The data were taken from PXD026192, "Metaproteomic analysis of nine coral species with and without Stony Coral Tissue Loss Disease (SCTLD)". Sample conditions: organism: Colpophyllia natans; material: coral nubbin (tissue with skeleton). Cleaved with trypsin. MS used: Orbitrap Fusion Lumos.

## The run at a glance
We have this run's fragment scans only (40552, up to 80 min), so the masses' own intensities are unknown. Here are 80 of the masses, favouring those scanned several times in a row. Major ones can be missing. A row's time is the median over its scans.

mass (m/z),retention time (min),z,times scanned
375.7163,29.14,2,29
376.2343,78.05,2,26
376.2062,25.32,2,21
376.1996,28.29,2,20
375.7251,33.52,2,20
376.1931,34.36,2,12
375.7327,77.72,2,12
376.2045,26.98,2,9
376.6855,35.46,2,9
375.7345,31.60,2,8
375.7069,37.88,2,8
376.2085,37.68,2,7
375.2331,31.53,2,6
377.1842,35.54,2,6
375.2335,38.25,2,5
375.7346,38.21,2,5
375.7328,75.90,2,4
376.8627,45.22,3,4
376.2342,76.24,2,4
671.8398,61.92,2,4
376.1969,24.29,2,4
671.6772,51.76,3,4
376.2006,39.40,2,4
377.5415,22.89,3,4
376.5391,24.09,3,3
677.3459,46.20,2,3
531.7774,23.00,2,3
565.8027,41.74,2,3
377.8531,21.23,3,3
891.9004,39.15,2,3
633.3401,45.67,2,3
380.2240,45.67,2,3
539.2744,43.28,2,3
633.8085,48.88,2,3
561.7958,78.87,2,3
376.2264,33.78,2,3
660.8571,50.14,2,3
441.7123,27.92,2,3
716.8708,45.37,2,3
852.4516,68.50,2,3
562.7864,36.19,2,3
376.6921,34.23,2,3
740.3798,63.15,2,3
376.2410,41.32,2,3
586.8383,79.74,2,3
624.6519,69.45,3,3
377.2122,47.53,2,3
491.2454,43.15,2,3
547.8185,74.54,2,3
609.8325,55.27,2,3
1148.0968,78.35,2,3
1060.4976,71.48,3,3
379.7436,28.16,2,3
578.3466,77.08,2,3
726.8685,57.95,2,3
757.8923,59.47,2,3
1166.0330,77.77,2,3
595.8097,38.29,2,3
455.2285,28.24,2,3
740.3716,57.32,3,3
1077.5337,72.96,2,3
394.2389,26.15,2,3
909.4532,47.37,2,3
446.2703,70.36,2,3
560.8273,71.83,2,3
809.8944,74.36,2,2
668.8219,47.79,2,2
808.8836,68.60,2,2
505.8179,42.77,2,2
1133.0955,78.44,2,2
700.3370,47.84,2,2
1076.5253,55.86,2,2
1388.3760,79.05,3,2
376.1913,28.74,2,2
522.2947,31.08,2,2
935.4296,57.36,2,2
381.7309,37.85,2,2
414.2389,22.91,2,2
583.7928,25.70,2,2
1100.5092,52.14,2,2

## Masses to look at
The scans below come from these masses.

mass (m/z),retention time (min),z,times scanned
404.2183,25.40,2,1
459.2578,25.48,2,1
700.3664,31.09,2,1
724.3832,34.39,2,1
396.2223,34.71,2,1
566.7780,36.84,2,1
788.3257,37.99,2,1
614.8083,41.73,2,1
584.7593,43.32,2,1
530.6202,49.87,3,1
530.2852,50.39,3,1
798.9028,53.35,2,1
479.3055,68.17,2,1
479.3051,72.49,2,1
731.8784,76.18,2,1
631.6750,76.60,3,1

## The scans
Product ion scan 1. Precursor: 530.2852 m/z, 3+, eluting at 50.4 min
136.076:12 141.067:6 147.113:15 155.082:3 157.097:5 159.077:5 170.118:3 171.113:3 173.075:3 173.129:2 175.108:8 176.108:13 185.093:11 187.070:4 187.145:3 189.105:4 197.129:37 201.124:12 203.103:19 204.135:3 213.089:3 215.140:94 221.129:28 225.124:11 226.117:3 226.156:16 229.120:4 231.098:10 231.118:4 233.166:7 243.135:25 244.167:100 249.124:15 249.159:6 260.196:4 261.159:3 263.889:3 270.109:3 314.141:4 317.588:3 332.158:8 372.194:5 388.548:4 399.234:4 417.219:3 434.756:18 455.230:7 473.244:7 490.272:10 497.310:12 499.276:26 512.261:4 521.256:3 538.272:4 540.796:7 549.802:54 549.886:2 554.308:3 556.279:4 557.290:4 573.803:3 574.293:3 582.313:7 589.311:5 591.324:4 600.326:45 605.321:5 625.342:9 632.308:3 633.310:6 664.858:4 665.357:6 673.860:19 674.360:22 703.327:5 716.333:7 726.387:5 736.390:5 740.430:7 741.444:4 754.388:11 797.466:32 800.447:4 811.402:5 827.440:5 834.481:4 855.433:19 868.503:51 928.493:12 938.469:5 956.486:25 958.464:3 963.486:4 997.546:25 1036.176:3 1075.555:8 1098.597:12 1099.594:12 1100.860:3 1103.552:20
Fragment ions: 147.113 -> y1; 244.167 -> y2; 497.310 -> y5; 249.159 -> y5²⁺; 797.466 -> y8; 399.234 -> y8²⁺; 868.503 -> y9; 434.756 -> y9²⁺; 997.546 -> y10; 499.276 -> y10²⁺; 1098.597 -> y11; 549.802 -> y11²⁺; 600.326 -> y12²⁺; 673.860 -> y13²⁺; 243.135 -> b2; 226.156 -> y2-H2O; 490.272 -> y10-H2O²⁺; 540.796 -> y11-H2O²⁺; 591.324 -> y12-H2O²⁺; 664.858 -> y13-H2O²⁺; 225.124 -> b2-H2O; 372.194 -> b3-H2O; 473.244 -> b4-H2O; 574.293 -> b5-H2O; 703.327 -> b6-H2O; 215.140 -> a2; 155.082 -> int(PG); 157.097 -> int(GV); 175.108 -> int(TT-CO); 185.093 -> int(TT-H2O); 197.129 -> int(VP); 203.103 -> int(TT); 213.089 -> int(TE-H2O); 221.129 -> int(FT-CO); 231.098 -> int(TE); 233.166 -> int(LF-CO); 249.124 -> int(FT); 261.159 -> int(LF); 665.357 -> y13-H2O²⁺ 13C; 674.360 -> y13²⁺ 13C; 1099.594 -> y11 13C
Interpretation: Q[Deamidated]LFTTEAGSRPGVPK (probable, 90%)

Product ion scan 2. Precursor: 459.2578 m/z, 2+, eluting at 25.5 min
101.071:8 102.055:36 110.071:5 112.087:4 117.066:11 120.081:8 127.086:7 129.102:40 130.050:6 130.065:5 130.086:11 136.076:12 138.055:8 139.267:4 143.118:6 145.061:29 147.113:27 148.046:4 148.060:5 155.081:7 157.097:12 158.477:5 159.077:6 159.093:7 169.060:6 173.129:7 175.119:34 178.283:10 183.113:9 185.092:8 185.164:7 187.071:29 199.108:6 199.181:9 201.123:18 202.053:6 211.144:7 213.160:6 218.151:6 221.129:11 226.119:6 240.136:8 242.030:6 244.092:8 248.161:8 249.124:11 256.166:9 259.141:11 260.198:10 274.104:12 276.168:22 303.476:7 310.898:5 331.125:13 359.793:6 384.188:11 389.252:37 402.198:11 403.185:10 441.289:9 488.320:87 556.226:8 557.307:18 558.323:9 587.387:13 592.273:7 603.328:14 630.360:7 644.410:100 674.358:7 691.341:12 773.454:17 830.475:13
Fragment ions: 175.119 -> y1; 276.168 -> y2; 389.252 -> y3; 488.320 -> y4; 587.387 -> y5; 644.410 -> y6; 773.454 -> y7; 830.475 -> y8; 145.061 -> b2; 274.104 -> b3; 331.125 -> b4; 259.141 -> y2-NH3; 117.066 -> a2; 129.102 -> int(GV-CO); 157.097 -> int(GV); 159.077 -> int(GE-CO); 169.060 -> int(GE-H2O); 185.164 -> int(VI-CO); 187.071 -> int(GE); 213.160 -> int(VI); 244.092 -> int(GEG); 256.166 -> int(GVV); 102.055 -> immonium E; 112.087 -> immonium R-NH3
Interpretation: SGEGVVITR (secure, 99%)

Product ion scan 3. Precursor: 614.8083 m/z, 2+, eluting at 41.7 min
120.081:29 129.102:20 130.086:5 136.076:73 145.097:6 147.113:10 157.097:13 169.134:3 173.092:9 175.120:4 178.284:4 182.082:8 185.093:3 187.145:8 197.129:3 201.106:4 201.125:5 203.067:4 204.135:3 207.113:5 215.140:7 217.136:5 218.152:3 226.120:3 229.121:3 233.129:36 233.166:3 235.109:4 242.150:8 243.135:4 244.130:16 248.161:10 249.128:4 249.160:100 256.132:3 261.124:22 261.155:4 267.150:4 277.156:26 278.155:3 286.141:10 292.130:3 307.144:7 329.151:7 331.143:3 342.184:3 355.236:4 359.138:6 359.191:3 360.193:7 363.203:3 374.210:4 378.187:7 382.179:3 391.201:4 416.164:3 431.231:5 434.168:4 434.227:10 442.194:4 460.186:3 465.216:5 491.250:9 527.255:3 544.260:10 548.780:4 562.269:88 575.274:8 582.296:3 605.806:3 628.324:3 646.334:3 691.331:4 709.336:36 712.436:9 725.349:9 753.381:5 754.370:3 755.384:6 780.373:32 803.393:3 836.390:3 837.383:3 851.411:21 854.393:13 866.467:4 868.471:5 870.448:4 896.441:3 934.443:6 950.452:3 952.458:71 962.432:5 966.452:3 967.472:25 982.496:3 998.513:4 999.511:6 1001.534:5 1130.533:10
Fragment ions: 147.113 -> y1; 204.135 -> y2; 307.144 -> y3; 378.187 -> y4; 465.216 -> y5; 562.269 -> y6; 709.336 -> y7; 780.373 -> y8; 851.411 -> y9; 952.458 -> y10; 277.156 -> b2; 129.102 -> y1-H2O; 130.086 -> y1-NH3; 544.260 -> y6-H2O; 691.331 -> y7-H2O; 382.179 -> y8-NH3²⁺; 934.443 -> y10-H2O; 360.193 -> b3-H2O; 431.231 -> b4-H2O; 249.160 -> a2; 605.806 -> p-H2O²⁺; 145.097 -> int(TA-CO); 157.097 -> int(PS-CO); 173.092 -> int(TA); 185.093 -> int(PS); 187.145 -> int(IT-CO); 197.129 -> int(IT-H2O); 215.140 -> int(IT); 226.120 -> int(TAA-H2O); 244.130 -> int(TAA); 256.132 -> int(PSA); 359.138 -> int(PSAC); 391.201 -> int(TAAF); 416.164 -> int(PSACG); 120.081 -> immonium F; 136.076 -> immonium Y
Interpretation: YITAAFPSACGK (secure, 99%)

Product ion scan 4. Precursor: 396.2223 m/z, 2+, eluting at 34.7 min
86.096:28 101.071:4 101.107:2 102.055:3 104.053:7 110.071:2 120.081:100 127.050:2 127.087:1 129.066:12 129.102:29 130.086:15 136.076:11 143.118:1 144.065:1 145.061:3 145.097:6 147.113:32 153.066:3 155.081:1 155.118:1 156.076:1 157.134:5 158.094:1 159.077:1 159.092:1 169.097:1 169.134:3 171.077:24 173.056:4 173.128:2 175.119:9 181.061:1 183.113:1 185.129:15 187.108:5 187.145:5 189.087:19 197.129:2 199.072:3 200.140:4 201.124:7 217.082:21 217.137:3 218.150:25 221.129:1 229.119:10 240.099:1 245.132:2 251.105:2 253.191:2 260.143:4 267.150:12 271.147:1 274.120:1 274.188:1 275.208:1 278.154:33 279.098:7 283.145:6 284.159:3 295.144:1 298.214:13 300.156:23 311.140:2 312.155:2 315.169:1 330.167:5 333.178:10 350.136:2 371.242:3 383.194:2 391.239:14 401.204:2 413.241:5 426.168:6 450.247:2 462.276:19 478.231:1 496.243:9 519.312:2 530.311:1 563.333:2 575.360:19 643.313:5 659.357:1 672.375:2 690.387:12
Fragment ions: 147.113 -> y1; 278.154 -> y2; 391.239 -> y3; 462.276 -> y4; 575.360 -> y5; 690.387 -> y6; 217.082 -> b2; 330.167 -> b3; 401.204 -> b4; 129.102 -> y1-H2O; 130.086 -> y1-NH3; 260.143 -> y2-H2O; 672.375 -> y6-H2O; 199.072 -> b2-H2O; 312.155 -> b3-H2O; 383.194 -> b4-H2O; 189.087 -> a2; 298.214 -> int(LAL); 300.156 -> int(DLA); 413.241 -> int(DLAL); 86.096 -> immonium L/I; 101.107 -> immonium K; 104.053 -> immonium M
Interpretation: TDLALMK (secure, 99%)

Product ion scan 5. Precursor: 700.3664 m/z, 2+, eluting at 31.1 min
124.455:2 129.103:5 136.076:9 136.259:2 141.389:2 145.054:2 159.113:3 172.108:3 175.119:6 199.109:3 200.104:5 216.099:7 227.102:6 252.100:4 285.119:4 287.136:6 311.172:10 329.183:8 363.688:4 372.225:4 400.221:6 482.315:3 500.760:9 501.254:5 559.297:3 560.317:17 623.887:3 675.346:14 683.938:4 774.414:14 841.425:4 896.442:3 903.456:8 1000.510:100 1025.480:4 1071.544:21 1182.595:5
Fragment ions: 175.119 -> y1; 560.317 -> y5; 675.346 -> y6; 774.414 -> y7; 903.456 -> y8; 1000.510 -> y9; 500.760 -> y9²⁺; 1071.544 -> y10; 329.183 -> b3; 400.221 -> b4; 311.172 -> b3-H2O; 372.225 -> a4; 172.108 -> int(QA-CO); 199.109 -> int(PE-CO); 200.104 -> int(QA); 216.099 -> int(SQ); 227.102 -> int(PE); 287.136 -> int(SQA)
Interpretation: LSQAPEVDTVANR (secure, 99%)

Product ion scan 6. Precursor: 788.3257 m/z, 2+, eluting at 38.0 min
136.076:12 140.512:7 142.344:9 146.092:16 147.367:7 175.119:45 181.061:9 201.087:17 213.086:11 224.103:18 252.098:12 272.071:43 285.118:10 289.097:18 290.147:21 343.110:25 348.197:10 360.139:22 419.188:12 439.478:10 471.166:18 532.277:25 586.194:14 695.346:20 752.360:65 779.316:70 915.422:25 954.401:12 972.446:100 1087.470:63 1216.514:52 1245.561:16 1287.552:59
Fragment ions: 175.119 -> y1; 290.147 -> y2; 419.188 -> y3; 532.277 -> y4; 752.360 -> y6; 915.422 -> y7; 972.446 -> y8; 1087.470 -> y9; 1216.514 -> y10; 1287.552 -> y11; 289.097 -> b2; 360.139 -> b3; 272.071 -> b2-NH3; 343.110 -> b3-NH3; 471.166 -> b4-H2O; 586.194 -> b5-H2O; 779.316 -> p-H2O²⁺; 201.087 -> int(AE); 136.076 -> immonium Y
Interpretation: QC[Carbamidomethyl]AEDGYGYLEDR (secure, 99%)

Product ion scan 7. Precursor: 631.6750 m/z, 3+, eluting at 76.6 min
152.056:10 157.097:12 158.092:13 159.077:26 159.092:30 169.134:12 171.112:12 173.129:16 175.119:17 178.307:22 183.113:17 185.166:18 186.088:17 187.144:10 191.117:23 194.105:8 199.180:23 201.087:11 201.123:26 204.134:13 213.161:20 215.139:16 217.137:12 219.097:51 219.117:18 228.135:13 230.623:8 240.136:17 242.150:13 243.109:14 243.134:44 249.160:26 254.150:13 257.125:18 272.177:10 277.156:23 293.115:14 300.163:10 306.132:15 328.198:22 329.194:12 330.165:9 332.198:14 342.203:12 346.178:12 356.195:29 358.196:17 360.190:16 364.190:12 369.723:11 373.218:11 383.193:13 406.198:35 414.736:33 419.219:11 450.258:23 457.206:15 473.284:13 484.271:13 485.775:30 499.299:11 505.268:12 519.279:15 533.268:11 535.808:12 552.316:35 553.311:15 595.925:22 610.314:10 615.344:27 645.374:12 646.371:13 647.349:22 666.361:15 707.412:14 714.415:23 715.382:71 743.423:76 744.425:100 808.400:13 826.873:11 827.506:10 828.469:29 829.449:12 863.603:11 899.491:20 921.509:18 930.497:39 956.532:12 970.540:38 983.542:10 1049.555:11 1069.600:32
Fragment ions: 219.097 -> y2; 306.132 -> y3; 419.219 -> y4; 157.097 -> b2; 228.135 -> b3; 356.195 -> b5; 552.316 -> b7; 715.382 -> b8; 828.469 -> b9; 899.491 -> b10; 970.540 -> b11; 1069.600 -> b12; 201.087 -> y2-H2O; 328.198 -> a5
Interpretation: VGAGAPVYLAAVLEYLSAE (secure, 99%)

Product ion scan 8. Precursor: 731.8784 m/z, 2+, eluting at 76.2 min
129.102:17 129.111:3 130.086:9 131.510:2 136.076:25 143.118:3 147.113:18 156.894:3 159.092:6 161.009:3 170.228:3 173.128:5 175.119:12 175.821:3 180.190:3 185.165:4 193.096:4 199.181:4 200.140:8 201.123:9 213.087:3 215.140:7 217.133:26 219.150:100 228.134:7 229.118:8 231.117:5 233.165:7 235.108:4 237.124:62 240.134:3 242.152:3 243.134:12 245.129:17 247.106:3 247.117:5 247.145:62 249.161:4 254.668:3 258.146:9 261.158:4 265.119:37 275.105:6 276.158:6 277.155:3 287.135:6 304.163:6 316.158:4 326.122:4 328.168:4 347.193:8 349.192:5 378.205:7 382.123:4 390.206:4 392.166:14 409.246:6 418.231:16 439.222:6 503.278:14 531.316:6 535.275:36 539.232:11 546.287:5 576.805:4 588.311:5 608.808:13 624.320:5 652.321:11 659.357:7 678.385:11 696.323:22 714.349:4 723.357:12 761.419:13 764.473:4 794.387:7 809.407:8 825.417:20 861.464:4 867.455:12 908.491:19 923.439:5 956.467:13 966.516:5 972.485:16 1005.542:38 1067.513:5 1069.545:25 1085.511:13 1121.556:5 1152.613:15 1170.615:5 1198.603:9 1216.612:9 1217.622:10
Fragment ions: 147.113 -> y1; 276.158 -> y2; 347.193 -> y3; 418.231 -> y4; 531.316 -> y5; 678.385 -> y6; 825.417 -> y7; 972.485 -> y8; 1069.545 -> y9; 535.275 -> y9²⁺; 1216.612 -> y10; 608.808 -> y10²⁺; 247.145 -> b2; 129.102 -> y1-H2O; 130.086 -> y1-NH3; 258.146 -> y2-H2O; 761.419 -> y7-CH4SO; 908.491 -> y8-CH4SO; 1005.542 -> y9-CH4SO; 503.278 -> y9-CH4SO²⁺; 1152.613 -> y10-CH4SO; 1198.603 -> y10-H2O; 219.150 -> a2; 723.357 -> p-NH3²⁺; 392.166 -> int(PFM[Oxidation]); 539.232 -> int(FPFM[Oxidation]); 652.321 -> int(PFM[Oxidation]FL); 1217.622 -> y10 13C
Interpretation: FVFPFM[Oxidation]FLAAEK (secure, 99%)

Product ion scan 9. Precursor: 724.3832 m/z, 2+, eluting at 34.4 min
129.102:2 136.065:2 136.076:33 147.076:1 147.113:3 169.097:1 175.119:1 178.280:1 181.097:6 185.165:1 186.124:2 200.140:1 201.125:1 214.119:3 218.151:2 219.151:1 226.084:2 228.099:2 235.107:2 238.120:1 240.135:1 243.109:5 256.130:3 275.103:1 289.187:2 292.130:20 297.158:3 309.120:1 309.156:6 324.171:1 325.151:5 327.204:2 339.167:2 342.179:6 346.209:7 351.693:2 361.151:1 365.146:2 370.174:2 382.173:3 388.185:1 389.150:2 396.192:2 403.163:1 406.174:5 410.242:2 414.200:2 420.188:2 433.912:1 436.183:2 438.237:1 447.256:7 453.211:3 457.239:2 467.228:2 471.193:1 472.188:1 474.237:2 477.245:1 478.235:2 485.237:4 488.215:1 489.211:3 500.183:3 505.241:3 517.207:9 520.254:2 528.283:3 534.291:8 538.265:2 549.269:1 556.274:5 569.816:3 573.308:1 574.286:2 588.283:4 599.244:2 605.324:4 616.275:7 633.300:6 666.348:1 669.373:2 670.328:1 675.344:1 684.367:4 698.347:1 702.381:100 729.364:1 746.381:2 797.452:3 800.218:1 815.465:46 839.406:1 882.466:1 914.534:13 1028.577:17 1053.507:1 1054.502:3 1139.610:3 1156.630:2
Fragment ions: 147.113 -> y1; 218.151 -> y2; 289.187 -> y3; 346.209 -> y4; 447.256 -> y5; 534.291 -> y6; 605.324 -> y7; 702.381 -> y8; 351.693 -> y8²⁺; 815.465 -> y9; 914.534 -> y10; 1028.577 -> y11; 1156.630 -> y12; 292.130 -> b3; 420.188 -> b4; 633.300 -> b6; 746.381 -> b7; 129.102 -> y1-H2O; 200.140 -> y2-H2O; 201.125 -> y2-NH3; 684.367 -> y8-H2O; 797.452 -> y9-H2O; 1139.610 -> y12-NH3; 569.816 -> y12-H2O²⁺; 403.163 -> b4-NH3; 517.207 -> b5-NH3; 616.275 -> b6-NH3; 729.364 -> b7-NH3; 169.097 -> int(PA); 186.124 -> int(NV-CO); 214.119 -> int(NV); 235.107 -> int(AY); 238.120 -> int(PAS-H2O); 243.109 -> int(QN); 256.130 -> int(PAS); 327.204 -> int(NVI); 342.179 -> int(QNV); 406.174 -> int(YQN); 414.200 -> int(PASTG); 485.237 -> int(PASTGA); 505.241 -> int(YQNV); 136.076 -> immonium Y
Interpretation: GAYQNVIPASTGAAK (secure, 99%)

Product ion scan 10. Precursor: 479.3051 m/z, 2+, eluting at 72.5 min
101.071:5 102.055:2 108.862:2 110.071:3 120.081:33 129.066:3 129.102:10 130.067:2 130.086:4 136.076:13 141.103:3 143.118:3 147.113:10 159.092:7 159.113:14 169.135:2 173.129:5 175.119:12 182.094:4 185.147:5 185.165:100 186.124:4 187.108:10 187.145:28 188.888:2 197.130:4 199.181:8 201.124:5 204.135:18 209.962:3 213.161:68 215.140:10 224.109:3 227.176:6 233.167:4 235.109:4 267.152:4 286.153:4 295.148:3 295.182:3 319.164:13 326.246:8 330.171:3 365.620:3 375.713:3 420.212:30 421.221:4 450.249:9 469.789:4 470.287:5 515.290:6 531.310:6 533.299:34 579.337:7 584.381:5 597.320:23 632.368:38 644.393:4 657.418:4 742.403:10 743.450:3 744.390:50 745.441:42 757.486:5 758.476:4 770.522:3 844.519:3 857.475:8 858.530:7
Fragment ions: 147.113 -> y1; 204.135 -> y2; 319.164 -> y3; 420.212 -> y4; 533.299 -> y5; 267.152 -> y5²⁺; 632.368 -> y6; 745.441 -> y7; 858.530 -> y8; 213.161 -> b2; 326.246 -> b3; 129.102 -> y1-H2O; 130.086 -> y1-NH3; 186.124 -> y2-H2O; 187.108 -> y2-NH3; 515.290 -> y5-H2O; 185.165 -> a2; 187.145 -> int(IT-CO); 197.130 -> int(IT-H2O); 199.181 -> int(LI-CO); 215.140 -> int(IT); 227.176 -> int(LI)
Interpretation: VLIVITDGK (uncertain, 50%) or VLLVITDGK (uncertain, 50%)
These differ only by I and L, which have the same mass.

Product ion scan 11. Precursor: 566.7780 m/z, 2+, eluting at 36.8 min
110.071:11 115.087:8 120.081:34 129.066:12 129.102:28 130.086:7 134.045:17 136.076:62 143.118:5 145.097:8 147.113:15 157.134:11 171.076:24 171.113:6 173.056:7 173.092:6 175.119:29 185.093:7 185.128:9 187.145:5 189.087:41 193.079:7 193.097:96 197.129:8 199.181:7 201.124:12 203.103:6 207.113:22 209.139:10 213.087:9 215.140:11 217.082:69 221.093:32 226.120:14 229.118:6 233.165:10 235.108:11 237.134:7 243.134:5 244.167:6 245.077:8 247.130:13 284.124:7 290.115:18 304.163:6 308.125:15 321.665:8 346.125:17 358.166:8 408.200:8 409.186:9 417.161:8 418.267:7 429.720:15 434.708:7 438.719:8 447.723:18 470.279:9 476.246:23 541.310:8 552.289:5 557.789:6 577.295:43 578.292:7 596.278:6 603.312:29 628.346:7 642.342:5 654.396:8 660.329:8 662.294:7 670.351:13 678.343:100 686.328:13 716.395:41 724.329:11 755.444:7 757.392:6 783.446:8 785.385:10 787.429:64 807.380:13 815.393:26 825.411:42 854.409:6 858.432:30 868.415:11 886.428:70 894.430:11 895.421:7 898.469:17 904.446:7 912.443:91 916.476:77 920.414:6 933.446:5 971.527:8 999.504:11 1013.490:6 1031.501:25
Fragment ions: 134.045 -> y1; 247.130 -> y2; 603.312 -> y5; 716.395 -> y6; 787.429 -> y7; 916.476 -> y8; 1031.501 -> y9; 217.082 -> b2; 346.125 -> b3; 417.161 -> b4; 815.393 -> b7; 408.200 -> b7²⁺; 886.428 -> b8; 999.504 -> b9; 229.118 -> y2-H2O; 898.469 -> y8-H2O; 1013.490 -> y9-H2O; 868.415 -> b8-H2O; 434.708 -> b8-H2O²⁺; 189.087 -> a2; 858.432 -> a8
Interpretation: TDEALREALD (secure, 99%)

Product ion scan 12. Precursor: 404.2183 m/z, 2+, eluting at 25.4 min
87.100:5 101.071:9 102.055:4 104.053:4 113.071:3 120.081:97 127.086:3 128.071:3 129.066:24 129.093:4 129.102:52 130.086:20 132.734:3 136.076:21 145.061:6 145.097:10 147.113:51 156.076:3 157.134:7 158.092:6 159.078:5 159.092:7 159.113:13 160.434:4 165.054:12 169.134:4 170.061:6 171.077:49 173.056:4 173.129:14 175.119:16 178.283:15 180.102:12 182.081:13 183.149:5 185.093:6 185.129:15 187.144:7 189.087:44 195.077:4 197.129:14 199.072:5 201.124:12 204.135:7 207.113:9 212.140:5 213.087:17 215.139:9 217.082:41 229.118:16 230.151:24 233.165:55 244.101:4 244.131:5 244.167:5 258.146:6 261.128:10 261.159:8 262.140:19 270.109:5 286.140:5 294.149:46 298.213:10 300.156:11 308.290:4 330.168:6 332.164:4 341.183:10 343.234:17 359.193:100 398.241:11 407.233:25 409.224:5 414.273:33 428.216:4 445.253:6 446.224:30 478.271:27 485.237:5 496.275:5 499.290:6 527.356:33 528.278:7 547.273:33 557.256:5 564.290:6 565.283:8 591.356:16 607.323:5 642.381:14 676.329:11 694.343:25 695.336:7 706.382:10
Against scan 4, this peptide measures about 15.99 Da heavier. Shared peaks include scan 4's b2, b3 and y1. Moved by the same mass: scan 4's y2 to 294.149, y3 to 407.233, y4 to 478.271, y5 to 591.356, y6 to 706.382.
Fragment ions: 147.113 -> y1; 294.149 -> y2; 407.233 -> y3; 478.271 -> y4; 591.356 -> y5; 706.382 -> y6; 217.082 -> b2; 330.168 -> b3; 129.102 -> y1-H2O; 130.086 -> y1-NH3; 230.151 -> y2-CH4SO; 343.234 -> y3-CH4SO; 414.273 -> y4-CH4SO; 527.356 -> y5-CH4SO; 642.381 -> y6-CH4SO; 199.072 -> b2-H2O; 496.275 -> b5-H2O; 189.087 -> a2; 298.213 -> int(LAL); 300.156 -> int(DLA); 332.164 -> int(ALM[Oxidation]); 445.253 -> int(LALM[Oxidation]); 104.053 -> immonium M
Interpretation: TDLALM[Oxidation]K (secure, 99%)

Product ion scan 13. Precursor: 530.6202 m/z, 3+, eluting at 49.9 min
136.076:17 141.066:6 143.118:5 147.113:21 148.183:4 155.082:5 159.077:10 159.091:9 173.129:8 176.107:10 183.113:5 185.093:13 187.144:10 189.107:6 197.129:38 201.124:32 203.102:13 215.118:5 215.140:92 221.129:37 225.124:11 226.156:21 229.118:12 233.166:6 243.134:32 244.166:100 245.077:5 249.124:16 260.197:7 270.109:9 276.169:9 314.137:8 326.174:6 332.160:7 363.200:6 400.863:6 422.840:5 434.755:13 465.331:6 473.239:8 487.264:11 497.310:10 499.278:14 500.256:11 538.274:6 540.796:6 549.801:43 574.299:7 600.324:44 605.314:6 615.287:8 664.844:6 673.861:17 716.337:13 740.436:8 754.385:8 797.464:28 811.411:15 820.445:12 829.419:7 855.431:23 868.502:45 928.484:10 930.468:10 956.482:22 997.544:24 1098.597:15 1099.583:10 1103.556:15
Fragment ions: 147.113 -> y1; 244.166 -> y2; 497.310 -> y5; 740.436 -> y7; 797.464 -> y8; 868.502 -> y9; 434.755 -> y9²⁺; 997.544 -> y10; 499.278 -> y10²⁺; 1098.597 -> y11; 549.801 -> y11²⁺; 600.324 -> y12²⁺; 673.861 -> y13²⁺; 243.134 -> b2; 226.156 -> y2-H2O; 540.796 -> y11-H2O²⁺; 225.124 -> b2-H2O; 473.239 -> b4-H2O; 215.140 -> a2; 155.082 -> int(PG); 185.093 -> int(TT-H2O); 197.129 -> int(VP); 203.102 -> int(TT); 221.129 -> int(FT-CO); 249.124 -> int(FT)
Interpretation: Q[Deamidated]LFTTEAGSRPGVPK with an M+1 precursor (probable, 90%)

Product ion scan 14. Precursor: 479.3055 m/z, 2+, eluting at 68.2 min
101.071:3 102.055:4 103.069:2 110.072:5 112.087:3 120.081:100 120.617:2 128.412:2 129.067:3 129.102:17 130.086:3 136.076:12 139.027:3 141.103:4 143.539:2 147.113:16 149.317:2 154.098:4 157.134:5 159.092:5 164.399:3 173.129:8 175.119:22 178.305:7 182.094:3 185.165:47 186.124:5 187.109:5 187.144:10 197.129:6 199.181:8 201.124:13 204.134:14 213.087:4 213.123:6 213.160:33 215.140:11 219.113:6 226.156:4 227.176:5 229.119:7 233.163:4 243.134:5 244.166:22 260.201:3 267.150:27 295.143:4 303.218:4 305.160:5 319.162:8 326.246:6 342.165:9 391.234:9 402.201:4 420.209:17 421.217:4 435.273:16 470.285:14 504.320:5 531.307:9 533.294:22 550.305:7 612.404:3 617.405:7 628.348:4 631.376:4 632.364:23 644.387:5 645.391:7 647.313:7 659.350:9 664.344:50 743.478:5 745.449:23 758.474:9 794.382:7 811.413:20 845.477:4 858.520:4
Fragment ions: 147.113 -> y1; 204.134 -> y2; 319.162 -> y3; 420.209 -> y4; 533.294 -> y5; 267.150 -> y5²⁺; 632.364 -> y6; 745.449 -> y7; 858.520 -> y8; 213.160 -> b2; 326.246 -> b3; 129.102 -> y1-H2O; 130.086 -> y1-NH3; 186.124 -> y2-H2O; 187.109 -> y2-NH3; 402.201 -> y4-H2O; 185.165 -> a2
Interpretation: VLIVITDGK (uncertain, 50%) or VLLVITDGK (uncertain, 50%)
These differ only by I and L, which have the same mass.

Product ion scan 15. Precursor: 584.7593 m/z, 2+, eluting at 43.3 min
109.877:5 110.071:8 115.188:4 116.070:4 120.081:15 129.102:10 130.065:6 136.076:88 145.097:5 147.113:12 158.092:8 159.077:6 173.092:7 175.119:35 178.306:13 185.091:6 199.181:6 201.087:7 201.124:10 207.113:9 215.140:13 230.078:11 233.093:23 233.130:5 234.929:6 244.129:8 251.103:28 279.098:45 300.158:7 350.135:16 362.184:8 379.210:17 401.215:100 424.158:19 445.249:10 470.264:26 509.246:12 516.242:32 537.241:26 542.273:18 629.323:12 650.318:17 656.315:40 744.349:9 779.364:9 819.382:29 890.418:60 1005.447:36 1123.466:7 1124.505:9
Fragment ions: 175.119 -> y1; 379.210 -> y3; 542.273 -> y4; 656.315 -> y5; 819.382 -> y6; 890.418 -> y7; 1005.447 -> y8; 279.098 -> b2; 350.135 -> b3; 158.092 -> y1-NH3; 362.184 -> y3-NH3; 251.103 -> a2; 120.081 -> immonium F; 136.076 -> immonium Y
Interpretation: YDAYNYFGR (secure, 99%)

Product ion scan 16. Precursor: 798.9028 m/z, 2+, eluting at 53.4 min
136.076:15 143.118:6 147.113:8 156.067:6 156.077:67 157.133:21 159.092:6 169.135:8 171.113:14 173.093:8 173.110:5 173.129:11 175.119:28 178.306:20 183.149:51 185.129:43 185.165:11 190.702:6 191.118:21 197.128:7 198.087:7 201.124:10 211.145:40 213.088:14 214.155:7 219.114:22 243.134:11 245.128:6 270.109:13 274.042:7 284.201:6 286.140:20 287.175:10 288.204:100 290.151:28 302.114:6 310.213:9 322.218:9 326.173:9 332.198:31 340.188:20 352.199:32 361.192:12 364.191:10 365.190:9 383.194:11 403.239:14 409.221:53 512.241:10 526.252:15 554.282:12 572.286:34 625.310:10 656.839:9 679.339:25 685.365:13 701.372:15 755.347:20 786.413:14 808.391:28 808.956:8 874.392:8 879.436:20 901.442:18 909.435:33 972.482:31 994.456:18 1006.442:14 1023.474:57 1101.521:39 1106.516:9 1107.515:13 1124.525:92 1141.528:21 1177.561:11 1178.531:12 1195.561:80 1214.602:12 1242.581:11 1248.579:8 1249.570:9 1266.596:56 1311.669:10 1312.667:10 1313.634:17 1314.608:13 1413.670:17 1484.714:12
Fragment ions: 156.077 -> y1; 352.199 -> y3; 409.221 -> y4; 572.286 -> y5; 685.365 -> y6; 786.413 -> y7; 901.442 -> y8; 972.482 -> y9; 1101.521 -> y10; 1214.602 -> y11; 1311.669 -> y12; 171.113 -> b2; 286.140 -> b3; 383.194 -> b4; 625.310 -> b6; 143.118 -> a2; 270.109 -> int(GDP); 326.173 -> int(DPL); 340.188 -> int(PLE); 526.252 -> int(PLEAD); 136.076 -> immonium Y; 1312.667 -> y12 13C
Interpretation: IGDPLEADTLYGPVH (secure, 99%)

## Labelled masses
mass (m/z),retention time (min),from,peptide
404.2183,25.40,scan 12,TDLALM[Oxidation]K
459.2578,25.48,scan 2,SGEGVVITR
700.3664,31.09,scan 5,LSQAPEVDTVANR
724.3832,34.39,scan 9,GAYQNVIPASTGAAK
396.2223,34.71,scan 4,TDLALMK
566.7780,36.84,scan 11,TDEALREALD
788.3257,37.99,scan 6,QC[Carbamidomethyl]AEDGYGYLEDR
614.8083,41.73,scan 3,YITAAFPSACGK
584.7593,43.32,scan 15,YDAYNYFGR
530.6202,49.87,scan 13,Q[Deamidated]LFTTEAGSRPGVPK with an M+1 precursor
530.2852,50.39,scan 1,Q[Deamidated]LFTTEAGSRPGVPK
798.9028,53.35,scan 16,IGDPLEADTLYGPVH
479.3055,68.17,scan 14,VLIVITDGK (I or L uncertain)
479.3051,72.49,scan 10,VLIVITDGK (I or L uncertain)
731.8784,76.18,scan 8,FVFPFM[Oxidation]FLAAEK
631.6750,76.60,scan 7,VGAGAPVYLAAVLEYLSAE